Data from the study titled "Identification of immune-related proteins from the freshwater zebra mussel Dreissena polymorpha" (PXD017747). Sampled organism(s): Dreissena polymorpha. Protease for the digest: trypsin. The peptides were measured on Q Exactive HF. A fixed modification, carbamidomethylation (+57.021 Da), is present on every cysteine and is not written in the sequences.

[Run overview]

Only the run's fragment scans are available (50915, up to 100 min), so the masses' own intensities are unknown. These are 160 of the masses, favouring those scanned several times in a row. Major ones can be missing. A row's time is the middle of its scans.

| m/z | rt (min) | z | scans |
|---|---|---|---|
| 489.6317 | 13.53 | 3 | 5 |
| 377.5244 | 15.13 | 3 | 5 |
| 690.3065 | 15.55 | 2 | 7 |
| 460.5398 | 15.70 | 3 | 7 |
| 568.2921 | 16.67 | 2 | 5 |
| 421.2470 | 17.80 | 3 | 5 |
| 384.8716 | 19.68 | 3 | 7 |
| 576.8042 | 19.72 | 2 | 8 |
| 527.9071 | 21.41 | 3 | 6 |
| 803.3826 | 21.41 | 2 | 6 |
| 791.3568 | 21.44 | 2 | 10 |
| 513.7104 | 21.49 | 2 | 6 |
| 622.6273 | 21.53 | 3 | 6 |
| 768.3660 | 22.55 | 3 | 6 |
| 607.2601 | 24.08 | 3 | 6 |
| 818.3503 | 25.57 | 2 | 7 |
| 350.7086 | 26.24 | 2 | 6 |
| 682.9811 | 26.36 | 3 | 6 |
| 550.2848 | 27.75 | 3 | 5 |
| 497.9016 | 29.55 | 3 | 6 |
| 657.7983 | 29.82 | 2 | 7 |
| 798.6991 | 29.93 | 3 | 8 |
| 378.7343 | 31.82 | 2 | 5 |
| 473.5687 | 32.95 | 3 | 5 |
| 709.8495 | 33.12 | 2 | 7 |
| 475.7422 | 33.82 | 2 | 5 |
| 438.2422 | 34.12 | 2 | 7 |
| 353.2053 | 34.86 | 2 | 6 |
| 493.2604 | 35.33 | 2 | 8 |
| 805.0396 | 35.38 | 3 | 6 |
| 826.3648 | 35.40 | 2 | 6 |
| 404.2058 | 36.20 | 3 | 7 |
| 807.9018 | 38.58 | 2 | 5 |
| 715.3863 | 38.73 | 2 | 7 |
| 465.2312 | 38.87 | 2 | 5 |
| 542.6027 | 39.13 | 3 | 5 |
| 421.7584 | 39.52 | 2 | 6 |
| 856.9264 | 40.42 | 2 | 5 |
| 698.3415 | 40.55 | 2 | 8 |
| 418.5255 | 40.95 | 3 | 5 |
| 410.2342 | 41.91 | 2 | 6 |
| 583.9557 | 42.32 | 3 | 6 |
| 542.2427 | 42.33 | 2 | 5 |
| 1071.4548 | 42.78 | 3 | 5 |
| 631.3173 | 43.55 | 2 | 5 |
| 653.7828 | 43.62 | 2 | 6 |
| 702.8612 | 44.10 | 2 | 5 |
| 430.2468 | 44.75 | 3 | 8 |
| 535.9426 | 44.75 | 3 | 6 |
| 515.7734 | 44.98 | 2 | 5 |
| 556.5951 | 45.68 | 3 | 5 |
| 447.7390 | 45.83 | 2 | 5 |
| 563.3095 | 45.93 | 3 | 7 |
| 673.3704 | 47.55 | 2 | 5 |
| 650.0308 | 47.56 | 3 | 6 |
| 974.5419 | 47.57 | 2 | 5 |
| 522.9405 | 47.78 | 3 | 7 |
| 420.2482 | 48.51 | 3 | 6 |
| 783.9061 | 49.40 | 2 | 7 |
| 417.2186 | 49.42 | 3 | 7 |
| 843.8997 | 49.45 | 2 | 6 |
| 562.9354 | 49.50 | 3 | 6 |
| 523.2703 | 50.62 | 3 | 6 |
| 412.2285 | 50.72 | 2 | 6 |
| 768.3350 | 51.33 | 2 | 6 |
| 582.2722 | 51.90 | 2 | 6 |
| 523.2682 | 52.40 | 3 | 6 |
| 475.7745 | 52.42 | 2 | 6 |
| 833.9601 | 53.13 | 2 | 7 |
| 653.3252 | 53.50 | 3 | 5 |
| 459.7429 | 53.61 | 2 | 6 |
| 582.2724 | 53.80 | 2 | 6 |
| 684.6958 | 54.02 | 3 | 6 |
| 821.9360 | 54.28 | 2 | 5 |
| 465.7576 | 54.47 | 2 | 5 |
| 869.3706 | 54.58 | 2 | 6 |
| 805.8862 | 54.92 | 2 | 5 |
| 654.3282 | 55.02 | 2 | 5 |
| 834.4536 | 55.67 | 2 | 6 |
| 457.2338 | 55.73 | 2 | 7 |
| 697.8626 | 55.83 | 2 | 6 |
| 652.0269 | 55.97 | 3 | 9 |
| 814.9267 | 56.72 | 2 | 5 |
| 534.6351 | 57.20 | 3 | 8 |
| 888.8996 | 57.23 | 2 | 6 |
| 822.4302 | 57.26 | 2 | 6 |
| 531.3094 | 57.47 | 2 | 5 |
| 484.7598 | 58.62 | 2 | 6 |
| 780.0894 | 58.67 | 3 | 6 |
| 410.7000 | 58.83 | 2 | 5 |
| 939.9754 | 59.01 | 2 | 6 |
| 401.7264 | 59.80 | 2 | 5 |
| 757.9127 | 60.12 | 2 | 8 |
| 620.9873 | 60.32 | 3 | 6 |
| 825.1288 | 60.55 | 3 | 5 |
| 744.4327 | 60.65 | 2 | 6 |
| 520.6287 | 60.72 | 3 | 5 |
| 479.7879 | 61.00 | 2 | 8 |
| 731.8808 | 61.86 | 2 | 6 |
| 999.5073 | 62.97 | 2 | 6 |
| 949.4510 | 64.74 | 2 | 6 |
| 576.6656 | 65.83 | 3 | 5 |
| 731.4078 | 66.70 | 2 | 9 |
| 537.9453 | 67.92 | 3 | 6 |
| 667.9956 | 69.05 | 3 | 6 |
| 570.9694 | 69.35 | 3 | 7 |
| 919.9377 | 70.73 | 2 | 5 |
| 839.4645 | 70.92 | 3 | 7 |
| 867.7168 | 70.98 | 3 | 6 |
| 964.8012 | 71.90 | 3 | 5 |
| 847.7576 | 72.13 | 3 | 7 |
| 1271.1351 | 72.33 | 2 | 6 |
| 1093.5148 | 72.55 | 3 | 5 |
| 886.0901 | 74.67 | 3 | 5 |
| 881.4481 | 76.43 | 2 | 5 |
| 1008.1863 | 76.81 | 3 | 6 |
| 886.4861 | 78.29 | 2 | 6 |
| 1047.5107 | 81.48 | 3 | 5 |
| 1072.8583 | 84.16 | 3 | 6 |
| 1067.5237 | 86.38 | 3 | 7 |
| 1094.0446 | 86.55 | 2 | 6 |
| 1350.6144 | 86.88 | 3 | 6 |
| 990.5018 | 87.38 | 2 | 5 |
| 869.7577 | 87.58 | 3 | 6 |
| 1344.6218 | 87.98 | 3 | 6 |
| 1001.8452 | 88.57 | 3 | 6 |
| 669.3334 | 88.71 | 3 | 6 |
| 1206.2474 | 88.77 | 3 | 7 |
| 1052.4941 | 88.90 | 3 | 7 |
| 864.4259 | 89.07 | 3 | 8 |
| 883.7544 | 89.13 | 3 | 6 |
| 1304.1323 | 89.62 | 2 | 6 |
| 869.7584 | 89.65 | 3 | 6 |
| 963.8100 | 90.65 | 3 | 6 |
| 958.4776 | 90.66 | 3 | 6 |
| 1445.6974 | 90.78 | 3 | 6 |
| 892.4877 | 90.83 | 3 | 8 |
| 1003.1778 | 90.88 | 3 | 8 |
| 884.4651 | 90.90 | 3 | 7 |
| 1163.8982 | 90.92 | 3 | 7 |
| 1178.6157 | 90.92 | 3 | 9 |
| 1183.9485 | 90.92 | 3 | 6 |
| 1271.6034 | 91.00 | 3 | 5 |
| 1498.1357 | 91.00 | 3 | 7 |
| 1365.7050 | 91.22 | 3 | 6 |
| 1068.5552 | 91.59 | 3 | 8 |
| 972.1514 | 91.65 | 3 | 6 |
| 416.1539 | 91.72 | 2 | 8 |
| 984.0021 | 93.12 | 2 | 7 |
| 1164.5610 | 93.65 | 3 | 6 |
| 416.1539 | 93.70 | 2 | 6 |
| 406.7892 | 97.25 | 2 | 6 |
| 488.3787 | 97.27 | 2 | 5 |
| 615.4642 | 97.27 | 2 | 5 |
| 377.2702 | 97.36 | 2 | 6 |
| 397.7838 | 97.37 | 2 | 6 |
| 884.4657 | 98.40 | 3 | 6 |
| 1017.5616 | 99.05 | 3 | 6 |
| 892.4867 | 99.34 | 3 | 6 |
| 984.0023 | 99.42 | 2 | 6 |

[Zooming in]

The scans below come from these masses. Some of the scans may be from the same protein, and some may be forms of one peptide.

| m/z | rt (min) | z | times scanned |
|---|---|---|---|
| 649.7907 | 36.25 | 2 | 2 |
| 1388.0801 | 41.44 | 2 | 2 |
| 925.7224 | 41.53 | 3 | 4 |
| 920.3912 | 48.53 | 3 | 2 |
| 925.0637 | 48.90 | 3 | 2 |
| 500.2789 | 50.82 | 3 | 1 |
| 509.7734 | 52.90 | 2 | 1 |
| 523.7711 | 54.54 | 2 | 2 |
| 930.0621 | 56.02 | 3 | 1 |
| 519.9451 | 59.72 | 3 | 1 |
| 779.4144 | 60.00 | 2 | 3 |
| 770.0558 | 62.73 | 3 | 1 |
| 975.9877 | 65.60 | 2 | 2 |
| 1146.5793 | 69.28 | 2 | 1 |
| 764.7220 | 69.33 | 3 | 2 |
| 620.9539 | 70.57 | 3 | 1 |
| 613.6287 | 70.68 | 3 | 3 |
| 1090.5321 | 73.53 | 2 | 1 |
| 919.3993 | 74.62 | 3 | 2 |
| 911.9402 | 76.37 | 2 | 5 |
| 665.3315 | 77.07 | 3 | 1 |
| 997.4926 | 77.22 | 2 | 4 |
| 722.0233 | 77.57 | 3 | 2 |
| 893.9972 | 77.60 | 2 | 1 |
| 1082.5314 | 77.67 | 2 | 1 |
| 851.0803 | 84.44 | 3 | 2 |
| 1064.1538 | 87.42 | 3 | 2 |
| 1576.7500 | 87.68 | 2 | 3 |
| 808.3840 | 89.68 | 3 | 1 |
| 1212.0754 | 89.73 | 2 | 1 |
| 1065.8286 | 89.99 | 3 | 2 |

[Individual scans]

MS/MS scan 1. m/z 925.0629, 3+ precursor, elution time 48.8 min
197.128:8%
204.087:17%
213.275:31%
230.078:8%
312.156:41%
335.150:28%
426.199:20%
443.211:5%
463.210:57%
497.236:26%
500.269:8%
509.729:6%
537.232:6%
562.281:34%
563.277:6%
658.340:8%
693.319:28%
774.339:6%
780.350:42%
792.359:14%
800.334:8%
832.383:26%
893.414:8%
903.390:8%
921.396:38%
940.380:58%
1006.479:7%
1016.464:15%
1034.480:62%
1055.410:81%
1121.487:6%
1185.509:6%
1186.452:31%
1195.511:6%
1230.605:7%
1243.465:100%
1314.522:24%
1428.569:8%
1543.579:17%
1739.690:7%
Peak assignments:
335.150	y2 +CR
463.210	y3 +Q
562.281	y4 +V
693.319	y5 +M
780.350	y6 +S
940.380	y7 +C
1055.410	y8 +D
1186.452	y9 +M
1243.465	y10 +G
1314.522	y11 +A
1543.579	y13 +DN
1739.690	y15 +PV
792.359	b7
921.396	b8 +E
1034.480	b9 +I
1230.605	b11 +PV
774.339	b7-H2O
903.390	b8-H2O
1016.464	b9-H2O
197.128	int PV
230.078	int DN
312.156	int PVD
426.199	int PVDN
497.236	int PVDNA
Putative IDs: {"TTCGTKE(+14.02)EIPVDNAGMDCSMVQCR": "45%", "TTCGTK(+14.02)EEIPVDNAGMDCSMVQCR": "40%"}

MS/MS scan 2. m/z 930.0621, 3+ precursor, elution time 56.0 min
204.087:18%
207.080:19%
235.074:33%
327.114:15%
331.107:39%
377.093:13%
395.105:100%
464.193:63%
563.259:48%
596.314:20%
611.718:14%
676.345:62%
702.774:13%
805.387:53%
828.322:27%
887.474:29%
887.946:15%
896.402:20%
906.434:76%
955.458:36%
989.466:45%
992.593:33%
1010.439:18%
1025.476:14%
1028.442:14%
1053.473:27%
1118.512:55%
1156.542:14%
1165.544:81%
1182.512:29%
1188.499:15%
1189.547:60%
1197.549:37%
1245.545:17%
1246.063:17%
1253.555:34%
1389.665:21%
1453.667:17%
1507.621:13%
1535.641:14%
Peak assignments:
464.193	y3 +CER
563.259	y4 +V
676.345	y5 +L
805.387	y6 +E
906.434	y7 +T
1053.473	y8 +M(+15.99)
1182.512	y9 +E
1253.555	y10 +A
1453.667	y12 +SI
1025.476	y17(2+)
1197.549	y20(2+) +PSC
235.074	b2 +M(+15.99)S
395.105	b3 +C
611.718	b10(2+)
1535.641	b13 +ISI
989.466	y8-CH4SO
1118.512	y9-CH4SO
1189.547	y10-CH4SO
1389.665	y12-CH4SO
1165.544	y20-CH4SO(2+)
331.107	b3-CH4SO
377.093	b3-H2O
702.774	b12-H2O(2+)
207.080	a2
Putative IDs: {"M(+15.99)SCPSCPDRDISIAEM(+15.99)TELVCER": "99%"}

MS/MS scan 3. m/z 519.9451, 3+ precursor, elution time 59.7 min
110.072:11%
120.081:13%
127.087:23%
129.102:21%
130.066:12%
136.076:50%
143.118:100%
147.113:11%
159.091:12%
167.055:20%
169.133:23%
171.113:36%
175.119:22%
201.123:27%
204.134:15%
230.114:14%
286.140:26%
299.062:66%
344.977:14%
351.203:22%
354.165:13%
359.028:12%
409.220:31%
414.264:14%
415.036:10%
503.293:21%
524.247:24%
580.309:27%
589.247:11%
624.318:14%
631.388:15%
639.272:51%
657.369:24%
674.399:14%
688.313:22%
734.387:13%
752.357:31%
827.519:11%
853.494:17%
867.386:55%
Peak assignments:
175.119	y1 +R
409.220	y3 +SF
524.247	y4 +D
639.272	y5 +D
752.357	y6 +L
120.081	immonium F
Putative IDs: {"KITKTSFLDDSFR": "85%"}

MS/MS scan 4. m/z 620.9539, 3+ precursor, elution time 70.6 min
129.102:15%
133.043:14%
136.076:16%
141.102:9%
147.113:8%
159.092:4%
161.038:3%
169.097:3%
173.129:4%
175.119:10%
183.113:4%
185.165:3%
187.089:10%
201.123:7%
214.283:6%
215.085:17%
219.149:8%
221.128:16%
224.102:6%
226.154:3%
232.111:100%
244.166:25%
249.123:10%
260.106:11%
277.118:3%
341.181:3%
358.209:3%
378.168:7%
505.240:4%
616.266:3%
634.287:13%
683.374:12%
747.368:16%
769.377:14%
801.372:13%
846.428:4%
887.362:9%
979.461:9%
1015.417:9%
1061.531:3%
Peak assignments:
147.113	y1 +K
244.166	y2 +P
358.209	y3 +N
505.240	y4 +M(+15.99)
634.287	y5 +E
747.368	y6 +I
801.372	y13(2+)
260.106	b2 +CV
887.362	b7
1015.417	b8 +Q
129.102	y1-H2O
226.154	y2-H2O
341.181	y3-NH3
683.374	y6-CH4SO
769.377	y13-CH4SO(2+)
133.043	a1
232.111	a2
173.129	int VT-CO
183.113	int VT-H2O
201.123	int VT
221.128	int TF-CO
249.123	int TF
Putative IDs: {"CVTFEVEQVIEM(+15.99)NPK, carrying a sodium ion in place of a proton (+21.982 Da) at an undetermined site": "90%"}

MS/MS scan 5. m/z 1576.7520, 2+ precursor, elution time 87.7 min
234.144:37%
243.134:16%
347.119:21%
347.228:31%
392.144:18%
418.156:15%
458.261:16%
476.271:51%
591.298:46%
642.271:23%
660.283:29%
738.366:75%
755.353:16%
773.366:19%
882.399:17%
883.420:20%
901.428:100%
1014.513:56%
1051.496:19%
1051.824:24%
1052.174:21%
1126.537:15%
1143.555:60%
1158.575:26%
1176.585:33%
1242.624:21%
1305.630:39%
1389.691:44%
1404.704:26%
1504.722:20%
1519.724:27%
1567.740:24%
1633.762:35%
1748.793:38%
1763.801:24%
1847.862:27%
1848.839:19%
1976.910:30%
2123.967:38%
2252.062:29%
Peak assignments:
234.144	y2 +SK
347.228	y3 +L
476.271	y4 +E
591.298	y5 +D
738.366	y6 +F
1014.513	y8 +LY
1143.555	y9 +E
1242.624	y10 +V
1389.691	y11 +F
1504.722	y12 +D
1633.762	y13 +E
1748.793	y14 +D
1847.862	y15 +V
1976.910	y16 +E
2123.967	y17 +F
243.134	b2 +EL
660.283	b7
773.366	b8 +I
901.428	b9 +Q
1176.585	b11 +KF
1305.630	b12 +E
1404.704	b13 +V
1519.724	b14 +D
1763.801	b16 +ED
882.399	b16(2+)
2252.062	b20
1126.537	b20(2+)
458.261	y4-H2O
642.271	b7-H2O
755.353	b8-H2O
883.420	b9-H2O
1158.575	b11-H2O
1567.740	precursor-H2O(2+)
347.119	int SSGD
392.144	int EDF
Putative IDs: {"ELASSGDIQKFEVDEDFVELYFDELSK": "99%"}

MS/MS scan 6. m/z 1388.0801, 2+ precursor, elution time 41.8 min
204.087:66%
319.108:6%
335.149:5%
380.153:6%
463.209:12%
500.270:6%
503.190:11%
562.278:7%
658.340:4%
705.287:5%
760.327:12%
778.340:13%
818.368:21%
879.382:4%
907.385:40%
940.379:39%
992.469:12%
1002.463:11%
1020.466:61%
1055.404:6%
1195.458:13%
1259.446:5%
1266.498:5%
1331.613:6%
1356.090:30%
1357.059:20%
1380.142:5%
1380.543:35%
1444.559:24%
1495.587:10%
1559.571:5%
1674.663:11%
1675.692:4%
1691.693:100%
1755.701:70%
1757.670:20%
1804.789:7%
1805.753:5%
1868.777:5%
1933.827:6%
Peak assignments:
335.149	y2 +CR
463.209	y3 +Q
562.278	y4 +V
940.379	y7 +CSM
1055.404	y8 +D
1444.559	y12
1559.571	y13 +D
1755.701	y15 +PV
1868.777	y16 +I
778.340	b7
907.385	b8 +E
1020.466	b9 +I
1331.613	b12 +PVD
1195.458	y10-CH4SO
1266.498	y11-CH4SO
1380.543	y12-CH4SO
1691.693	y15-CH4SO
1804.789	y16-CH4SO
1933.827	y17-CH4SO
503.190	b5-H2O
760.327	b7-H2O
1002.463	b9-H2O
879.382	a8
992.469	a9
319.108	int TCG
500.270	int KEEI
Putative IDs: {"TTCGTKEEIPVDNAGM(+15.99)DCSMVQCR": "90%"}

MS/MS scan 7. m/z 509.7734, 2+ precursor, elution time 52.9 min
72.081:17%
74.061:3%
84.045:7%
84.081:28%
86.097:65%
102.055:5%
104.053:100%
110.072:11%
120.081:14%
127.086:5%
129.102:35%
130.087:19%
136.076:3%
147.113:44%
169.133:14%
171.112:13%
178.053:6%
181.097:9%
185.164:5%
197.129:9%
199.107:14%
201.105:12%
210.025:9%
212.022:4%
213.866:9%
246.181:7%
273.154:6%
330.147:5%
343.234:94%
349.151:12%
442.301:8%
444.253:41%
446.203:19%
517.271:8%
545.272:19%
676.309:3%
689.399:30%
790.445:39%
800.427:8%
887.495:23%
Peak assignments:
147.113	y1 +K
246.181	y2 +V
343.234	y3 +P
442.301	y4 +V
689.399	y6 +GW(+3.99)
790.445	y7 +T
887.495	y8 +P
444.253	y8(2+)
330.147	b3 +MPT
676.309	b6 +GW(+3.99)V
129.102	y1-H2O
130.087	y1-NH3
201.105	a2
169.133	int VP-CO
171.112	int PT-CO
181.097	int PT-H2O
197.129	int VP
199.107	int PT
349.151	int TGW(+3.99)
446.203	int PTGW(+3.99)
545.272	int PTGW(+3.99)V
72.081	immonium V
74.061	immonium T
84.081	immonium K-NH3
104.053	immonium M
Putative IDs: {"MPTGW(+3.99)VPVK": "90%"}

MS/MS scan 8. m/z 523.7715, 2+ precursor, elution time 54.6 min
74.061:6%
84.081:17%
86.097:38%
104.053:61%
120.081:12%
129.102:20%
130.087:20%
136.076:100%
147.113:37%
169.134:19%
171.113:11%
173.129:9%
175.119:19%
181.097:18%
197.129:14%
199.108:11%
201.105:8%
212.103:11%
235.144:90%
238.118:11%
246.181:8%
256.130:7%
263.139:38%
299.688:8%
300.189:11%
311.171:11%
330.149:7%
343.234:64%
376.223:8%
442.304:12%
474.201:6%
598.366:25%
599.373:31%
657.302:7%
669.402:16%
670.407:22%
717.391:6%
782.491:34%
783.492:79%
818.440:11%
Relative to scan 7, this peptide measures about 28.00 Da heavier. Shared peaks include that scan's b3, y1, y2, y3 and y4. Shifted by that mass: that scan's y6 to 717.391, y7 to 818.440.
Peak assignments:
147.113	y1 +K
246.181	y2 +V
343.234	y3 +P
442.304	y4 +V
717.391	y6 +GW(+31.99)
818.440	y7 +T
330.149	b3 +MPT
129.102	y1-H2O
130.087	y1-NH3
201.105	a2
238.118	int PTG-H2O
256.130	int PTG
474.201	int PTGW(+31.99)
74.061	immonium T
84.081	immonium K-NH3
104.053	immonium M
Putative IDs: {"MPTGW(+31.99)VPVK": "90%"}

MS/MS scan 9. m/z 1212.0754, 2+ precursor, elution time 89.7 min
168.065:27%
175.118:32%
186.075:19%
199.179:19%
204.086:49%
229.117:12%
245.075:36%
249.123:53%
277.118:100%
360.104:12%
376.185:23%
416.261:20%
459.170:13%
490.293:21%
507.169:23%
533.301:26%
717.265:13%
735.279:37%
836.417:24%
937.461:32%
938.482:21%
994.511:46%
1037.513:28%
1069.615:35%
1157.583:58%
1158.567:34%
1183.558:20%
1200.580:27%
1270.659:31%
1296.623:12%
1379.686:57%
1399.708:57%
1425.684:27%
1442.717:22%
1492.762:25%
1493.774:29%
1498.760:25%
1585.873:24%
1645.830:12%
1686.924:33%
Peak assignments: nothing assigned
Putative IDs: unknown

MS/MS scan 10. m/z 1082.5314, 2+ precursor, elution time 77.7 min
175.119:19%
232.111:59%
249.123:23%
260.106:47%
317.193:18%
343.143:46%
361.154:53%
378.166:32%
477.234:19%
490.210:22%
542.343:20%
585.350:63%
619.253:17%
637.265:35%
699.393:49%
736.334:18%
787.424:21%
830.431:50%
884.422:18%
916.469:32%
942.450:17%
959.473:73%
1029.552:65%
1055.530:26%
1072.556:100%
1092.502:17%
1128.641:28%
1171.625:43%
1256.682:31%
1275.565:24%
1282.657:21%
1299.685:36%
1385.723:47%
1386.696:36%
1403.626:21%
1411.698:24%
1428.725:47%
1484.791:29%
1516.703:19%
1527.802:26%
Peak assignments:
175.119	y1 +R
317.193	y3 +AA
585.350	y5 +PK(+43.01)
699.393	y6 +N
830.431	y7 +M
959.473	y8 +E
1072.556	y9 +I
1171.625	y10 +V
1299.685	y11 +Q
1428.725	y12 +E
1527.802	y13 +V
260.106	b2 +CV
361.154	b3 +T
637.265	b5 +FE
736.334	b6 +V
1092.502	b9 +EQV
942.450	y8-NH3
1055.530	y9-NH3
1282.657	y11-NH3
1411.698	y12-NH3
343.143	b3-H2O
490.210	b4-H2O
619.253	b5-H2O
232.111	a2
249.123	int TF
378.166	int TFE
477.234	int VTFE
Putative IDs: {"CVTFEVEQVIEMNPK(+43.01)AAR": "85%"}

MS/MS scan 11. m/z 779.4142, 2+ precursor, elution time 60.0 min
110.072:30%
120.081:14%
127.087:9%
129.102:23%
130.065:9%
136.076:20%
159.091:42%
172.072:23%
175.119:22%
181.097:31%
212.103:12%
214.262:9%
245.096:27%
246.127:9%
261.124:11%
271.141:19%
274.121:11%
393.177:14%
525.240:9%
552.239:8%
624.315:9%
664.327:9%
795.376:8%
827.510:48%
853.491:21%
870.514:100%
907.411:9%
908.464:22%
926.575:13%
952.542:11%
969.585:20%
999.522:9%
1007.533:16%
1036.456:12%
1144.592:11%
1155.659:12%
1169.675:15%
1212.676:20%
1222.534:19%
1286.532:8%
Peak assignments:
175.119	y1 +R
870.514	y7
969.585	y8 +V
1155.659	y9 +W
1212.676	y10 +G
245.096	b2 +M(+15.99)P
853.491	y7-NH3
952.542	y8-NH3
181.097	b2-CH4SO
624.315	b6-CH4SO
159.091	immonium W
Putative IDs: {"M(+15.99)PTGWVPVK(+43.01)QSLR": "80%"}

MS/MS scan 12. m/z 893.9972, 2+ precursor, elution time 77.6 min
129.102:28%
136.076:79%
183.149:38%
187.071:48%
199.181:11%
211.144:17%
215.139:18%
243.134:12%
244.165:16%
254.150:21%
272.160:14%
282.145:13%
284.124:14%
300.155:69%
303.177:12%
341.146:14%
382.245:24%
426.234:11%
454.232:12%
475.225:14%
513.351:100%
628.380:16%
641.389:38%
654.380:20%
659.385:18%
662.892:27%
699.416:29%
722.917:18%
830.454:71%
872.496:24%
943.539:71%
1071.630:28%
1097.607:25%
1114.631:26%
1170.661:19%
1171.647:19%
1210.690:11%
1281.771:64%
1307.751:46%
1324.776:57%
Peak assignments:
244.165	y2 +PK
513.351	y4 +LR
628.380	y5 +D
699.416	y6 +A
830.454	y7 +M
943.539	y8 +I
1114.631	y9 +K(+43.01)
1324.776	y11 +PI
662.892	y11(2+)
187.071	b2 +EG
300.155	b3 +I
129.102	y1-H2O
1097.607	y9-NH3
1210.690	y10-NH3
1307.751	y11-NH3
654.380	y11-NH3(2+)
282.145	b3-H2O
272.160	a3
183.149	int PI-CO
211.144	int PI
382.245	int PIK(+43.01)
136.076	immonium Y
Putative IDs: {"EGIYPIK(+43.01)IMADLRPK": "85%"}

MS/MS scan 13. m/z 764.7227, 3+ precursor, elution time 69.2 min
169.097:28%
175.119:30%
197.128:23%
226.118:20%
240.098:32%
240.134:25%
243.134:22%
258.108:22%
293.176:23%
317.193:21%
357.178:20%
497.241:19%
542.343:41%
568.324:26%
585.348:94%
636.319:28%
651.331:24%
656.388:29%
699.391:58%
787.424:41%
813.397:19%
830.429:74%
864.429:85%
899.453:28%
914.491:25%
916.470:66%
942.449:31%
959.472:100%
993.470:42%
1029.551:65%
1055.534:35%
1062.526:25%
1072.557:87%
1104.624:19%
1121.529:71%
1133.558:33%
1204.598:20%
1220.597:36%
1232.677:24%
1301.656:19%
Relative to scan 10, the neutral mass is about 128.10 Da heavier. The peaks in common include scan 10's y1, y3, y5, y6, y7, y8 and y9. Moved by the same mass: that scan's b6 to 864.429 (b7 here), b9 to 1220.597 (b10 here).
Peak assignments:
175.119	y1 +R
317.193	y3 +AA
585.348	y5 +PK(+43.01)
293.176	y5(2+)
699.391	y6 +N
830.429	y7 +M
959.472	y8 +E
1072.557	y9 +I
636.319	b5
864.429	b7 +EV
993.470	b8 +E
497.241	b8(2+)
1121.529	b9 +Q
1220.597	b10 +V
568.324	y5-NH3
813.397	y7-NH3
942.449	y8-NH3
1055.534	y9-NH3
240.098	int EQ-H2O
243.134	int IE
258.108	int EQ
357.178	int VEQ
Putative IDs: {"KCVTFEVEQVIEMNPK(+43.01)AAR": "90%"}

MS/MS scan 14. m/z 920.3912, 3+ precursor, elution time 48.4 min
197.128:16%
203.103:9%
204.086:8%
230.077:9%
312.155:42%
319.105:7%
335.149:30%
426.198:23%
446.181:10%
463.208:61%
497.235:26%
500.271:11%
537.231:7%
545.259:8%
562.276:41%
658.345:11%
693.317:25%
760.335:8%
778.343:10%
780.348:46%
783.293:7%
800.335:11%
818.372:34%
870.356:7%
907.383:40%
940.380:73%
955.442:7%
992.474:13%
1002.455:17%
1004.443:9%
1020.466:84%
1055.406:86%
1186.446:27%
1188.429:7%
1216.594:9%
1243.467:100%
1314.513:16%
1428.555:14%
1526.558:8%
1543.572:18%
Compared with scan 6, this peptide measures about 15.99 Da lighter. The peaks in common include that scan's b7, b8, b9, y2, y3, y4, y7 and y8. Moved by the same mass: scan 6's y12 to 1428.555, y13 to 1543.572.
Peak assignments:
335.149	y2 +CR
463.208	y3 +Q
562.276	y4 +V
693.317	y5 +M
780.348	y6 +S
940.380	y7 +C
1055.406	y8 +D
1186.446	y9 +M
1243.467	y10 +G
1314.513	y11 +A
1428.555	y12 +N
1543.572	y13 +D
870.356	y15(2+) +PV
203.103	b2 +TT
778.343	b7
907.383	b8 +E
1020.466	b9 +I
1216.594	b11 +PV
446.181	y3-NH3
1526.558	y13-NH3
760.335	b7-H2O
1002.455	b9-H2O
992.474	a9
197.128	int PV
230.077	int DN
312.155	int PVD
319.105	int TCG
426.198	int PVDN
497.235	int PVDNA
500.271	int KEEI
Putative IDs: {"TTCGTKEEIPVDNAGMDCSMVQCR": "99%"}

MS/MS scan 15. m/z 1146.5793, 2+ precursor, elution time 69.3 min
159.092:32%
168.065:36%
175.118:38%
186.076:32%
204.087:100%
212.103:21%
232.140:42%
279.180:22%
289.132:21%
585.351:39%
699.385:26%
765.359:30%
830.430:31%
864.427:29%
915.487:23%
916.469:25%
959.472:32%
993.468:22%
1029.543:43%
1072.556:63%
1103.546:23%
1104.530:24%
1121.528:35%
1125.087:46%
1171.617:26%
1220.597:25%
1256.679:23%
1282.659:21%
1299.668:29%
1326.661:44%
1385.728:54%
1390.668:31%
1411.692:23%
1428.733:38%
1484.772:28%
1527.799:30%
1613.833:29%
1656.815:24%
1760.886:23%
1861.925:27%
The same neutral mass as scan 13, at another charge and at about the same time. The peaks in common include that scan's b9, b10, y1, y5, y6, y7, y8 and y9.
Peak assignments:
175.118	y1 +R
585.351	y5
699.385	y6 +N
830.430	y7 +M
959.472	y8 +E
1072.556	y9 +I
1171.617	y10 +V
1299.668	y11 +Q
1428.733	y12 +E
1527.799	y13 +V
1656.815	y14 +E
289.132	b2 +KC
765.359	b6
864.427	b7 +V
993.468	b8 +E
1121.528	b9 +Q
1220.597	b10 +V
1282.659	y11-NH3
1411.692	y12-NH3
212.103	int NP
Putative IDs: {"KCVTFEVEQVIEMNPK(+43.01)AAR": "85%"}

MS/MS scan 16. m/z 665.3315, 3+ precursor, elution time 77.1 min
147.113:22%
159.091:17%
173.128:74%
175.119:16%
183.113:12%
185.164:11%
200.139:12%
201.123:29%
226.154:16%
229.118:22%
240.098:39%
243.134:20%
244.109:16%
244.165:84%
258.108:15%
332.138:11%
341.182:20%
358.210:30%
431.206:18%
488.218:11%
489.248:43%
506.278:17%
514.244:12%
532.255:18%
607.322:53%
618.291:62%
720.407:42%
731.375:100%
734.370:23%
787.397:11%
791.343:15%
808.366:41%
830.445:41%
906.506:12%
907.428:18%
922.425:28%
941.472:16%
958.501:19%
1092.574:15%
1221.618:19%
Peak assignments:
147.113	y1 +K
244.165	y2 +P
358.210	y3 +N
489.248	y4 +M
618.291	y5 +E
731.375	y6 +I
830.445	y7 +V
958.501	y8 +Q
332.138	b2 +K(+43.01)C
431.206	b3 +V
532.255	b4 +T
808.366	b6 +FE
907.428	b7 +V
226.154	y2-H2O
341.182	y3-NH3
941.472	y8-NH3
514.244	b4-H2O
791.343	b6-NH3
173.128	int VT-CO
183.113	int VT-H2O
201.123	int VT
229.118	int EV
240.098	int EQ-H2O
243.134	int IE
258.108	int EQ
488.218	int IEMN
Putative IDs: {"K(+43.01)CVTFEVEQVIEMNPK": "45%", "(+43.01)-KCVTFEVEQVIEMNPK": "45%"}

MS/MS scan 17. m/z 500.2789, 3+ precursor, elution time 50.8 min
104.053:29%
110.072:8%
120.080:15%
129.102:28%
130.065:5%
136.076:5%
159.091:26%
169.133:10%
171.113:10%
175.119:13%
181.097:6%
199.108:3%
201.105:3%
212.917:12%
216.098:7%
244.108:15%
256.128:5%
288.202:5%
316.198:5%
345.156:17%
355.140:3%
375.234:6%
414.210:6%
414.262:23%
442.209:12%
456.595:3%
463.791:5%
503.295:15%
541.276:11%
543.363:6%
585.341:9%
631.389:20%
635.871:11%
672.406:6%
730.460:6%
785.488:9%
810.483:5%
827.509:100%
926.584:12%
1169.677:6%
Peak assignments:
175.119	y1 +R
288.202	y2 +L
375.234	y3 +S
503.295	y4 +Q
631.389	y5 +K
316.198	y5(2+)
730.460	y6 +V
827.509	y7 +P
414.262	y7(2+)
926.584	y8 +V
463.791	y8(2+)
1169.677	y10 +GW
585.341	y10(2+)
635.871	y11(2+) +T
456.595	y12(3+) +P
810.483	y7-NH3
201.105	a2
171.113	int PT-CO
181.097	int PT-H2O
199.108	int PT
216.098	int QS
244.108	int GW
256.128	int PTG
345.156	int TGW
442.209	int PTGW
541.276	int PTGWV
104.053	immonium M
159.091	immonium W
Putative IDs: {"MPTGWVPVKQSLR": "99%"}

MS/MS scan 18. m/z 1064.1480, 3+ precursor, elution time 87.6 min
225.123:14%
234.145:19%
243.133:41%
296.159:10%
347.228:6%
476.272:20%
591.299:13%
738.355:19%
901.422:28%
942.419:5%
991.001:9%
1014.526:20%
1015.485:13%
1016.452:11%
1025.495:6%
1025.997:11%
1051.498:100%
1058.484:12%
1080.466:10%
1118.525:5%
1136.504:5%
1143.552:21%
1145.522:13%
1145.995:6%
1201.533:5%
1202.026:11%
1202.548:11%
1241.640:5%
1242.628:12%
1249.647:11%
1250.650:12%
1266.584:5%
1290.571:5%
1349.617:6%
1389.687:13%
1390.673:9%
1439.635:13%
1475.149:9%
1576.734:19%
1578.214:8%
Peak assignments:
234.145	y2 +SK
347.228	y3 +L
476.272	y4 +E
591.299	y5 +D
738.355	y6 +F
1014.526	y8 +LY
1143.552	y9 +E
1242.628	y10 +V
1389.687	y11 +F
243.133	b2 +EL
901.422	b9
1145.522	b20(2+)
225.123	b2-H2O
296.159	b3-H2O
1080.466	b19-NH3(2+)
1136.504	b20-H2O(2+)
1058.484	precursor-NH3(3+)
Putative IDs: {"ELASSGDIQKFEVDEDFVELYFDELSK and a calcium ion in place of two protons (+37.947 Da), position not fixed by the fragments": "40%"}

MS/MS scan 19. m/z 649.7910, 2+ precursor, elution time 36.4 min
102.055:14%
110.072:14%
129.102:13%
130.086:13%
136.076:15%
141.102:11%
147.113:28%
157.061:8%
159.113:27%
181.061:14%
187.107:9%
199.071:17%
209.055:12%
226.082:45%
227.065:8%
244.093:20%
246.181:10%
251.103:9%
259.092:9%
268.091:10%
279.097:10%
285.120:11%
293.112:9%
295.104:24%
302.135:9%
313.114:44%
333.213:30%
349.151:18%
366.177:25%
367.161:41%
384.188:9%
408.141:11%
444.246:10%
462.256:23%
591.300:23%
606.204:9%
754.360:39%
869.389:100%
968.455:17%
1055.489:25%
Peak assignments:
147.113	y1 +K
246.181	y2 +V
333.213	y3 +S
462.256	y4 +E
591.300	y5 +E
754.360	y6 +Y
869.389	y7 +D
968.455	y8 +V
1055.489	y9 +S
244.093	b2 +EN
129.102	y1-H2O
130.086	y1-NH3
444.246	y4-H2O
226.082	b2-H2O
227.065	b2-NH3
313.114	b3-H2O
102.055	a1
159.113	int SV-CO
187.107	int SV
251.103	int DY-CO
259.092	int EE
279.097	int DY
293.112	int YE
302.135	int SVD
408.141	int DYE
136.076	immonium Y
Putative IDs: {"ENSVDYEESVK": "99%"}

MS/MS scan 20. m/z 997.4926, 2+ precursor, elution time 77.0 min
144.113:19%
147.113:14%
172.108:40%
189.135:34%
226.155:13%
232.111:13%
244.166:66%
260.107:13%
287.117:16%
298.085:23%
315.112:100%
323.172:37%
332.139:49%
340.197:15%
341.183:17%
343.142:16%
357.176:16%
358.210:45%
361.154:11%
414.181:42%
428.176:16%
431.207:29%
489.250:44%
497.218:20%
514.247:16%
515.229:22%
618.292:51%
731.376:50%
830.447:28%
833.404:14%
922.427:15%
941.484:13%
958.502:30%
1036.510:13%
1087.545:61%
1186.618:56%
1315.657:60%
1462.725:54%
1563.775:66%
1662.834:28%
Against scan 4, this peptide measures about 133.13 Da heavier. Shared peaks include scan 4's y1, y2 and y3.
Peak assignments:
147.113	y1 +K
244.166	y2 +P
358.210	y3 +N
489.250	y4 +M
618.292	y5 +E
731.376	y6 +I
830.447	y7 +V
958.502	y8 +Q
1087.545	y9 +E
1186.618	y10 +V
1315.657	y11 +E
1462.725	y12 +F
1563.775	y13 +T
1662.834	y14 +V
172.108	b1 +(+43.01)-K
332.139	b2 +C
431.207	b3 +V
226.155	y2-H2O
340.197	y3-H2O
341.183	y3-NH3
941.484	y8-NH3
315.112	b2-NH3
414.181	b3-NH3
514.247	b4-H2O
515.229	b4-NH3
144.113	a1
232.111	int CV-CO
260.107	int CV
343.142	int MNP
357.176	int VEQ
361.154	int CVT
Putative IDs: {"(+43.01)-KCVTFEVEQVIEMNPK": "85%", "K(+43.01)CVTFEVEQVIEMNPK": "5%"}

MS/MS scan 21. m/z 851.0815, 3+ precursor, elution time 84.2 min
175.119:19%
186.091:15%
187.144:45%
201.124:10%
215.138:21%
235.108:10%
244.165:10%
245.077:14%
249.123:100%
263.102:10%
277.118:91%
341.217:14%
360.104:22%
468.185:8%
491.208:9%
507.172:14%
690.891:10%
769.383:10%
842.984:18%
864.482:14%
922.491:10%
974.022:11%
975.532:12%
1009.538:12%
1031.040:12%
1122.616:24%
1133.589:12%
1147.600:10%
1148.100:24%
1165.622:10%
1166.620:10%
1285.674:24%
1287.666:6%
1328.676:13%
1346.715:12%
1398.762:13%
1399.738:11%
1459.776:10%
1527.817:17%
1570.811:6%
Peak assignments: nothing assigned
Putative IDs: none found

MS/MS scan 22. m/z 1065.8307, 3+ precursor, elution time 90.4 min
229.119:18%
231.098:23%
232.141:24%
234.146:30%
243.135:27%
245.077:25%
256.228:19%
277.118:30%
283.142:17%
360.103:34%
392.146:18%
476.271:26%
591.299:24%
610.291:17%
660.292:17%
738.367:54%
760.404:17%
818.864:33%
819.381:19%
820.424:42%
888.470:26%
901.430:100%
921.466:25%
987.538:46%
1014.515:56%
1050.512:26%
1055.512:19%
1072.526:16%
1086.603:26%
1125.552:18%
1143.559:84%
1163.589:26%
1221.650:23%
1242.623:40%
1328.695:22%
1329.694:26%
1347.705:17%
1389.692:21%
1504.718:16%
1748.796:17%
Against scan 5, the neutral mass is about 42.98 Da heavier. Shared peaks include that scan's y5, y6, y8, y9, y10, y11, y12 and y14.
Peak assignments:
234.146	y2 +SK
476.271	y4 +EL
591.299	y5 +D
738.367	y6 +F
1014.515	y8 +LY
1143.559	y9 +E
1242.623	y10 +V
1389.692	y11 +F
1504.718	y12 +D
1748.796	y14 +DE
243.135	b2 +EL
660.292	b7
901.430	b9 +IQ
1072.526	b10 +K(+43.01)
1125.552	y9-H2O
1055.512	b10-NH3
229.119	int DI
245.077	int DE
277.118	int FE
360.103	int DED
392.146	int EDF
Putative IDs: {"ELASSGDIQK(+43.01)FEVDEDFVELYFDELSK": "90%"}

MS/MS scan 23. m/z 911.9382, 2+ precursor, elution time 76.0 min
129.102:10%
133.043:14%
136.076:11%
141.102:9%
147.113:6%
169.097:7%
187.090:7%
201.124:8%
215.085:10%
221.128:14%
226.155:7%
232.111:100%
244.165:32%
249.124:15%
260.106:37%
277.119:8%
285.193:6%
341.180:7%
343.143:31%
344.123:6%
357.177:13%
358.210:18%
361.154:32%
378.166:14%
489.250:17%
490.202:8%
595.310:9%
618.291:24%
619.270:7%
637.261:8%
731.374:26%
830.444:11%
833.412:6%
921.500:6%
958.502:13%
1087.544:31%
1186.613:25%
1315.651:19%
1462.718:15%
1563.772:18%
Relative to scan 4, this peptide measures about 37.98 Da lighter. Recurring here: scan 4's b2, y1, y2 and y3.
Peak assignments:
147.113	y1 +K
244.165	y2 +P
358.210	y3 +N
489.250	y4 +M
618.291	y5 +E
731.374	y6 +I
830.444	y7 +V
958.502	y8 +Q
1087.544	y9 +E
1186.613	y10 +V
1315.651	y11 +E
1462.718	y12 +F
1563.772	y13 +T
260.106	b2 +CV
361.154	b3 +T
637.261	b5 +FE
129.102	y1-H2O
226.155	y2-H2O
341.180	y3-NH3
343.143	b3-H2O
133.043	a1
232.111	a2
201.124	int VT
221.128	int TF-CO
249.124	int TF
277.119	int FE
357.177	int VEQ
378.166	int TFE
Putative IDs: {"CVTFEVEQVIEMNPK": "99%"}

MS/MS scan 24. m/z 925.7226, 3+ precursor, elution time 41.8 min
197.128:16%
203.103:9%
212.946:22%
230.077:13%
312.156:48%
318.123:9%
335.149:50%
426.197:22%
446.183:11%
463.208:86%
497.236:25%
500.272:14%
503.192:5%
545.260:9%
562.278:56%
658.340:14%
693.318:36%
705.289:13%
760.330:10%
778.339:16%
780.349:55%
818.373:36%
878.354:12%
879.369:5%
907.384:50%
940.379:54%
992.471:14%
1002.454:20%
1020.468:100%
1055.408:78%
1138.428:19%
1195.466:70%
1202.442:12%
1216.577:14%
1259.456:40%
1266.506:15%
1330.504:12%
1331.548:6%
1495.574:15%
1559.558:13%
The same neutral mass as scan 6, in a different charge state and at about the same time. Recurring here: scan 6's b8, b9, y2, y3, y4, y7, y8 and y13.
Peak assignments:
335.149	y2 +CR
463.208	y3 +Q
562.278	y4 +V
693.318	y5 +M
780.349	y6 +S
940.379	y7 +C
1055.408	y8 +D
1202.442	y9 +M(+15.99)
1259.456	y10 +G
1330.504	y11 +A
1559.558	y13 +DN
878.354	y15(2+) +PV
203.103	b2 +TT
778.339	b7
907.384	b8 +E
1020.468	b9 +I
1216.577	b11 +PV
318.123	y2-NH3
446.183	y3-NH3
1195.466	y10-CH4SO
1266.506	y11-CH4SO
1495.574	y13-CH4SO
503.192	b5-H2O
760.330	b7-H2O
1002.454	b9-H2O
992.471	a9
197.128	int PV
230.077	int DN
312.156	int PVD
426.197	int PVDN
497.236	int PVDNA
500.272	int KEEI
Putative IDs: {"TTCGTKEEIPVDNAGM(+15.99)DCSMVQCR": "99%"}

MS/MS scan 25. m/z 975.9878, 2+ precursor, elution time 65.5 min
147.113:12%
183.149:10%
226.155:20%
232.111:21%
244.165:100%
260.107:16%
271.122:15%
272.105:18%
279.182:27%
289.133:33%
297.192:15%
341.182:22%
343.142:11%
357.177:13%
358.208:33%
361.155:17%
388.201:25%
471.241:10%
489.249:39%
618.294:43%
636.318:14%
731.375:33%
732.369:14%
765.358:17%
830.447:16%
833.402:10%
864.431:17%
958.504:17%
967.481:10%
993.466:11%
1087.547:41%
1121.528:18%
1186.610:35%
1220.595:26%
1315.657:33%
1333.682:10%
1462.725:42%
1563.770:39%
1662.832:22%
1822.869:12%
Against scan 20, the neutral mass is about 43.01 Da lighter. The peaks in common include scan 20's y6, y7, y8, y9, y10, y11, y13 and y14. Shifted by that mass: that scan's b2 to 289.133, b3 to 388.201.
Peak assignments:
147.113	y1 +K
244.165	y2 +P
358.208	y3 +N
618.294	y5 +EM
731.375	y6 +I
830.447	y7 +V
958.504	y8 +Q
1087.547	y9 +E
1186.610	y10 +V
1315.657	y11 +E
1563.770	y13 +TF
1662.832	y14 +V
1822.869	y15 +C
289.133	b2 +KC
388.201	b3 +V
489.249	b4 +T
636.318	b5 +F
765.358	b6 +E
864.431	b7 +V
993.466	b8 +E
1121.528	b9 +Q
1220.595	b10 +V
1333.682	b11 +I
1462.725	b12 +E
226.155	y2-H2O
341.182	y3-NH3
271.122	b2-H2O
272.105	b2-NH3
471.241	b4-H2O
967.481	precursor-NH3(2+)
232.111	int CV-CO
260.107	int CV
343.142	int MNP
357.177	int VEQ
361.155	int CVT
Putative IDs: {"KCVTFEVEQVIEMNPK": "99%"}

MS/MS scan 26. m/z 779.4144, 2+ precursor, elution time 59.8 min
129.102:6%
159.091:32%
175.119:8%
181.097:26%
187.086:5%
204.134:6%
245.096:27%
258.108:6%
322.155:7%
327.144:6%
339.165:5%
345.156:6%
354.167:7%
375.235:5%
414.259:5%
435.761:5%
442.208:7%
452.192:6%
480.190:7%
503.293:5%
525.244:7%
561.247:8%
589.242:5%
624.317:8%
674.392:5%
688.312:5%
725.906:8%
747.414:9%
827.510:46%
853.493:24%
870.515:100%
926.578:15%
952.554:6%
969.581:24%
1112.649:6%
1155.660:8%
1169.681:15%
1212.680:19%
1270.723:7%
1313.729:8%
Against scan 17, the neutral mass is about 59.00 Da heavier. Shared peaks include scan 17's y1, y3 and y4.
Peak assignments:
175.119	y1 +R
375.235	y3 +SL
503.293	y4 +Q
674.392	y5 +K(+43.01)
870.515	y7 +PV
435.761	y7(2+)
969.581	y8 +V
1155.660	y9 +W
1212.680	y10 +G
1313.729	y11 +T
245.096	b2 +M(+15.99)P
589.242	b5 +TGW
688.312	b6 +V
853.493	y7-NH3
952.554	y8-NH3
181.097	b2-CH4SO
339.165	b4-CH4SO
525.244	b5-CH4SO
624.317	b6-CH4SO
561.247	a5
747.414	precursor-CH4SO(2+)
327.144	int TGW-H2O
345.156	int TGW
442.208	int PTGW
159.091	immonium W
Putative IDs: {"M(+15.99)PTGWVPVK(+43.01)QSLR": "85%"}

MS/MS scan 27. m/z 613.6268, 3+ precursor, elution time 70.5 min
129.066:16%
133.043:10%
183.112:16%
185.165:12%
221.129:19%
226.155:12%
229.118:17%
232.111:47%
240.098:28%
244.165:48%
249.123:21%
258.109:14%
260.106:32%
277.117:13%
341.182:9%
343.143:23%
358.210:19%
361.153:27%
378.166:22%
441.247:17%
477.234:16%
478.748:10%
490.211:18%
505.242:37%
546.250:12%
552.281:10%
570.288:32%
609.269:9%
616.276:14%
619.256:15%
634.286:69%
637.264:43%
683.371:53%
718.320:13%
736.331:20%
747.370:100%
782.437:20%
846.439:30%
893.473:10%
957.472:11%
Relative to scan 23, the neutral mass is about 16.00 Da heavier. Recurring here: scan 23's b2, b3, b5, y2 and y3. Shifted by that mass: that scan's y4 to 505.242, y5 to 634.286, y6 to 747.370, y7 to 846.439.
Peak assignments:
244.165	y2 +PK
358.210	y3 +N
505.242	y4 +M(+15.99)
634.286	y5 +E
747.370	y6 +I
846.439	y7 +V
260.106	b2 +CV
361.153	b3 +T
637.264	b5 +FE
736.331	b6 +V
226.155	y2-H2O
341.182	y3-NH3
441.247	y4-CH4SO
570.288	y5-CH4SO
616.276	y5-H2O
683.371	y6-CH4SO
782.437	y7-CH4SO
957.472	y8-NH3
478.748	y8-H2O(2+)
343.143	b3-H2O
490.211	b4-H2O
619.256	b5-H2O
718.320	b6-H2O
133.043	a1
232.111	a2
609.269	a5
221.129	int TF-CO
229.118	int EV
240.098	int EQ-H2O
249.123	int TF
258.109	int EQ
277.117	int FE
378.166	int TFE
477.234	int VTFE
Putative IDs: {"CVTFEVEQVIEM(+15.99)NPK": "99%"}

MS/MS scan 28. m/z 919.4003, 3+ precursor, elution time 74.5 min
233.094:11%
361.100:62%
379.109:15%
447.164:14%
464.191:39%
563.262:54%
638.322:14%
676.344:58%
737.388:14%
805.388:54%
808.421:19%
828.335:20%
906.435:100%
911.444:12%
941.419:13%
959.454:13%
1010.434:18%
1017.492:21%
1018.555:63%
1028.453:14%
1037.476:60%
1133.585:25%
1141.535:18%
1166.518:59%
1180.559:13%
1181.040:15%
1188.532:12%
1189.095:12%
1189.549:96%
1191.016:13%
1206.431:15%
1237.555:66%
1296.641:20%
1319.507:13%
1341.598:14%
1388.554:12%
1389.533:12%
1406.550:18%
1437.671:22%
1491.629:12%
Relative to scan 2, the neutral mass is about 31.99 Da lighter. Shared peaks include that scan's y3, y4, y5, y6 and y7.
Peak assignments:
464.191	y3 +CER
563.262	y4 +V
676.344	y5 +L
805.388	y6 +E
906.435	y7 +T
1037.476	y8 +M
1166.518	y9 +E
1237.555	y10 +A
1437.671	y12 +SI
911.444	y15(2+) +RDI
1017.492	y17(2+) +PD
1189.549	y20(2+) +PSC
379.109	b3 +MSC
1206.431	b10
1319.507	b11 +I
1406.550	b12 +S
447.164	y3-NH3
1181.040	y20-NH3(2+)
361.100	b3-H2O
1389.533	b12-NH3
233.094	int MT
Putative IDs: {"MSCPSCPDRDISIAEMTELVCER": "99%"}
Probably co-isolated: YSSGFYDPIAVQSEFK (2+, m/z 919.44): y6 737.388, y7 808.421, y9 1018.555, y10 1133.585, y11 1296.641

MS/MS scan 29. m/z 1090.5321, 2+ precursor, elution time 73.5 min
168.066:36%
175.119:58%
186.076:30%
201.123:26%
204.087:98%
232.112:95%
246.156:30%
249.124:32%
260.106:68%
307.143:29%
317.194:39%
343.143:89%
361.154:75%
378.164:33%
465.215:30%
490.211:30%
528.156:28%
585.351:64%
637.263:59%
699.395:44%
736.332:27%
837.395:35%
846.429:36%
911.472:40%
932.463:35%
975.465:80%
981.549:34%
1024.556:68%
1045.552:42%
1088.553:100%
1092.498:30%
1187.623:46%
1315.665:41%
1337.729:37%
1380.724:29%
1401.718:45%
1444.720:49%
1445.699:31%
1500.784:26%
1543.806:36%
Compared with scan 10, this peptide measures about 16.00 Da heavier. The peaks in common include that scan's b3, b5, b6, b9, y1, y3, y5 and y6. Moved by the same mass: that scan's y7 to 846.429, y8 to 975.465, y9 to 1088.553, y10 to 1187.623, y11 to 1315.665.
Peak assignments:
175.119	y1 +R
246.156	y2 +A
317.194	y3 +A
585.351	y5 +PK(+43.01)
699.395	y6 +N
846.429	y7 +M(+15.99)
975.465	y8 +E
1088.553	y9 +I
1187.623	y10 +V
1315.665	y11 +Q
1444.720	y12 +E
1543.806	y13 +V
260.106	b2 +CV
361.154	b3 +T
637.263	b5 +FE
736.332	b6 +V
1092.498	b9 +EQV
911.472	y8-CH4SO
1024.556	y9-CH4SO
1380.724	y12-CH4SO
343.143	b3-H2O
490.211	b4-H2O
232.112	a2
201.123	int VT
249.124	int TF
378.164	int TFE
Putative IDs: {"CVTFEVEQVIEM(+15.99)NPK(+43.01)AAR": "90%"}

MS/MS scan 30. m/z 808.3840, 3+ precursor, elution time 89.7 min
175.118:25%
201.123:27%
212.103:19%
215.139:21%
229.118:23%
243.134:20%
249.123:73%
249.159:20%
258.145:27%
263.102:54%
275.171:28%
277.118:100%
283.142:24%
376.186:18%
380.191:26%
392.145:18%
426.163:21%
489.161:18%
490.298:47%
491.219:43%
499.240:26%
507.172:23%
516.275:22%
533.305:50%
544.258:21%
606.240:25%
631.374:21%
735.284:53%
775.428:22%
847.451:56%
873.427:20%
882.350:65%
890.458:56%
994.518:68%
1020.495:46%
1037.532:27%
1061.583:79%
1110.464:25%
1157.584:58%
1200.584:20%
Peak assignments:
275.171	y2 +QK
533.305	y4 +SK(+43.01)
775.428	y6 +EL
890.458	y7 +D
1037.532	y8 +F
1200.584	y9 +Y
277.118	b2 +FE
376.186	b3 +V
491.219	b4 +D
735.284	b6 +ED
882.350	b7 +F
1110.464	b9 +VE
258.145	y2-NH3
516.275	y4-NH3
873.427	y7-NH3
1020.495	y8-NH3
249.123	a2
201.123	int LS
215.139	int EL-CO
229.118	int EV
243.134	int EL
263.102	int DF
392.145	int EDF
426.163	int YFD
507.172	int DEDF
Putative IDs: {"FEVDEDFVELYFDELSK(+43.01)QK": "90%"}

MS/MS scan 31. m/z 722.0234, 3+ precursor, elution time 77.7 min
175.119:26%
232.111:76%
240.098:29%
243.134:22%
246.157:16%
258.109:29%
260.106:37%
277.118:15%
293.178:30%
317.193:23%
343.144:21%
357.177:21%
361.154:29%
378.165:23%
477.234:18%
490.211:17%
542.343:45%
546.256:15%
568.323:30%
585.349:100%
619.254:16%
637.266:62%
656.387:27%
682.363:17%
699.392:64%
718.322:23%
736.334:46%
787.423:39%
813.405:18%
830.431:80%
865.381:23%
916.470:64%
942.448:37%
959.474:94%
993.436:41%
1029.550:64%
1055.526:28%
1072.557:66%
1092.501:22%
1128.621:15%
The same neutral mass as scan 10, at another charge and at about the same time. Shared peaks include scan 10's b9, y1, y3, y5, y6, y7, y8 and y9.
Peak assignments:
175.119	y1 +R
246.157	y2 +A
317.193	y3 +A
585.349	y5 +PK(+43.01)
293.178	y5(2+)
699.392	y6 +N
830.431	y7 +M
959.474	y8 +E
1072.557	y9 +I
260.106	b2 +CV
361.154	b3 +T
637.266	b5 +FE
736.334	b6 +V
865.381	b7 +E
993.436	b8 +Q
1092.501	b9 +V
568.323	y5-NH3
682.363	y6-NH3
813.405	y7-NH3
942.448	y8-NH3
1055.526	y9-NH3
343.144	b3-H2O
490.211	b4-H2O
619.254	b5-H2O
718.322	b6-H2O
232.111	a2
240.098	int EQ-H2O
243.134	int IE
258.109	int EQ
277.118	int FE
357.177	int VEQ
378.165	int TFE
477.234	int VTFE
Putative IDs: {"CVTFEVEQVIEMNPK(+43.01)AAR": "90%"}

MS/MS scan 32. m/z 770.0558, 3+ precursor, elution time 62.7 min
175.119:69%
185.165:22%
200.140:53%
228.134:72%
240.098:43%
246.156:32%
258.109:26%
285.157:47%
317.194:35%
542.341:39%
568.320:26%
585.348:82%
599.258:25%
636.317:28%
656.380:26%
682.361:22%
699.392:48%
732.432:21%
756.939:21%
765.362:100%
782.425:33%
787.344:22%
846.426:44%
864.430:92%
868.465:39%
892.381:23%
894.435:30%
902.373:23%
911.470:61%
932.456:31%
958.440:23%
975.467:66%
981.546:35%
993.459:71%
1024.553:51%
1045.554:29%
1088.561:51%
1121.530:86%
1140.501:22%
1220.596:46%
Relative to scan 13, this peptide measures about 16.00 Da heavier. Shared peaks include scan 13's b5, b7, b9, b10, y1, y3, y5 and y6. Moved by the same mass: that scan's y7 to 846.426, y8 to 975.467, y9 to 1088.561.
Peak assignments:
175.119	y1 +R
246.156	y2 +A
317.194	y3 +A
585.348	y5 +PK(+43.01)
699.392	y6 +N
846.426	y7 +M(+15.99)
975.467	y8 +E
1088.561	y9 +I
636.317	b5
765.362	b6 +E
864.430	b7 +V
1121.530	b9 +EQ
1220.596	b10 +V
568.320	y5-NH3
682.361	y6-NH3
782.425	y7-CH4SO
911.470	y8-CH4SO
958.440	y8-NH3
1024.553	y9-CH4SO
200.140	int QV-CO
228.134	int QV
240.098	int EQ-H2O
258.109	int EQ
Putative IDs: {"KCVTFEVEQVIEM(+15.99)NPK(+43.01)AAR": "90%"}

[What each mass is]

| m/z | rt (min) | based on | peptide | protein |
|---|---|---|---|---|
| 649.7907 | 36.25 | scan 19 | ENSVDYEESVK | Alpha-2-macroglobulin (A0A9D4K7I7) |
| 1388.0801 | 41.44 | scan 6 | TTCGTKEEIPVDNAGM(+15.99)DCSMVQCR | Alpha-2-macroglobulin (A0A9D4K7I7) |
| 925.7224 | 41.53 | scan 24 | TTCGTKEEIPVDNAGM(+15.99)DCSMVQCR | Alpha-2-macroglobulin (A0A9D4K7I7) |
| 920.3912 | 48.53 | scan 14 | TTCGTKEEIPVDNAGMDCSMVQCR | Alpha-2-macroglobulin (A0A9D4K7I7) |
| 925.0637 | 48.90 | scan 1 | TTCGTKE(+14.02)EIPVDNAGMDCSMVQCR (site uncertain) | Alpha-2-macroglobulin (A0A9D4K7I7) |
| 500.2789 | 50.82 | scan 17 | MPTGWVPVKQSLR | Alpha-2-macroglobulin (A0A9D4K7I7) |
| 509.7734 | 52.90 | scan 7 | MPTGW(+3.99)VPVK | Alpha-2-macroglobulin (A0A9D4K7I7) |
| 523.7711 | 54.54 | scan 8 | MPTGW(+31.99)VPVK | Alpha-2-macroglobulin (A0A9D4K7I7) |
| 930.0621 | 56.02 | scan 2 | M(+15.99)SCPSCPDRDISIAEM(+15.99)TELVCER | Alpha-2-macroglobulin (A0A9D4K7I7) |
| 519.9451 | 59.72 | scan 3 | KITKTSFLDDSFR | - |
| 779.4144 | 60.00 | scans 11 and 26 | M(+15.99)PTGWVPVK(+43.01)QSLR | Alpha-2-macroglobulin (A0A9D4K7I7) |
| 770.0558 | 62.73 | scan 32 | KCVTFEVEQVIEM(+15.99)NPK(+43.01)AAR | Alpha-2-macroglobulin (A0A9D4K7I7) |
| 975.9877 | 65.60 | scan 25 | KCVTFEVEQVIEMNPK | Alpha-2-macroglobulin (A0A9D4K7I7) |
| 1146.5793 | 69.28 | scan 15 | KCVTFEVEQVIEMNPK(+43.01)AAR | Alpha-2-macroglobulin (A0A9D4K7I7) |
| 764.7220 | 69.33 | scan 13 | KCVTFEVEQVIEMNPK(+43.01)AAR | Alpha-2-macroglobulin (A0A9D4K7I7) |
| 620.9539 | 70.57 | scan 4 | CVTFEVEQVIEM(+15.99)NPK, carrying a sodium ion in place of a proton (+21.982 Da) at an undetermined site | Alpha-2-macroglobulin (A0A9D4K7I7) |
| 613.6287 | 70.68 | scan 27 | CVTFEVEQVIEM(+15.99)NPK | Alpha-2-macroglobulin (A0A9D4K7I7) |
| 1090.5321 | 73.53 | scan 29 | CVTFEVEQVIEM(+15.99)NPK(+43.01)AAR | Alpha-2-macroglobulin (A0A9D4K7I7) |
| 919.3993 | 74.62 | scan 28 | MSCPSCPDRDISIAEMTELVCER | Alpha-2-macroglobulin (A0A9D4K7I7) |
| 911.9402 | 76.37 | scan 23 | CVTFEVEQVIEMNPK | Alpha-2-macroglobulin (A0A9D4K7I7) |
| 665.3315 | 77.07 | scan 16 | K(+43.01)CVTFEVEQVIEMNPK (site uncertain) | Alpha-2-macroglobulin (A0A9D4K7I7) |
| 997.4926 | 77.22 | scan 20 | (+43.01)-KCVTFEVEQVIEMNPK (site uncertain) | Alpha-2-macroglobulin (A0A9D4K7I7) |
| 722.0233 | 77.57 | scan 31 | CVTFEVEQVIEMNPK(+43.01)AAR | Alpha-2-macroglobulin (A0A9D4K7I7) |
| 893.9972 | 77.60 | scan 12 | EGIYPIK(+43.01)IMADLRPK | Alpha-2-macroglobulin (A0A9D4K7I7) |
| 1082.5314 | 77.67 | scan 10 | CVTFEVEQVIEMNPK(+43.01)AAR | Alpha-2-macroglobulin (A0A9D4K7I7) |
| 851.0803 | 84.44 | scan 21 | not assigned | - |
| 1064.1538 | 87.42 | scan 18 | ELASSGDIQKFEVDEDFVELYFDELSK + a calcium ion in place of two protons (+37.947 Da) (site open) (only a guess) | Alpha-2-macroglobulin (A0A9D4K7I7), if the peptide is right |
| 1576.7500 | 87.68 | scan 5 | ELASSGDIQKFEVDEDFVELYFDELSK | Alpha-2-macroglobulin (A0A9D4K7I7) |
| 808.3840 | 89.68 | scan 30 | FEVDEDFVELYFDELSK(+43.01)QK | Alpha-2-macroglobulin (A0A9D4K7I7) |
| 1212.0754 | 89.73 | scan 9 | not assigned | - |
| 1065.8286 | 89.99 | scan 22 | ELASSGDIQK(+43.01)FEVDEDFVELYFDELSK | Alpha-2-macroglobulin (A0A9D4K7I7) |

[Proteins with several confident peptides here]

- Scans 1, 2, 4, 5, 6, 7, 8, 10, 12, 13, 14, 15, 16, 17, 19, 20, 22, 23, 24, 25, 26, 27, 28, 29, 30, 31 and 32: 12 peptides of Alpha-2-macroglobulin (DPMN_107739, A0A9D4K7I7). These scans cover residues 1521-1581, 1602-1659 and 1672-1686 of its 1786 residues. Scans 11 and 18 may belong here too.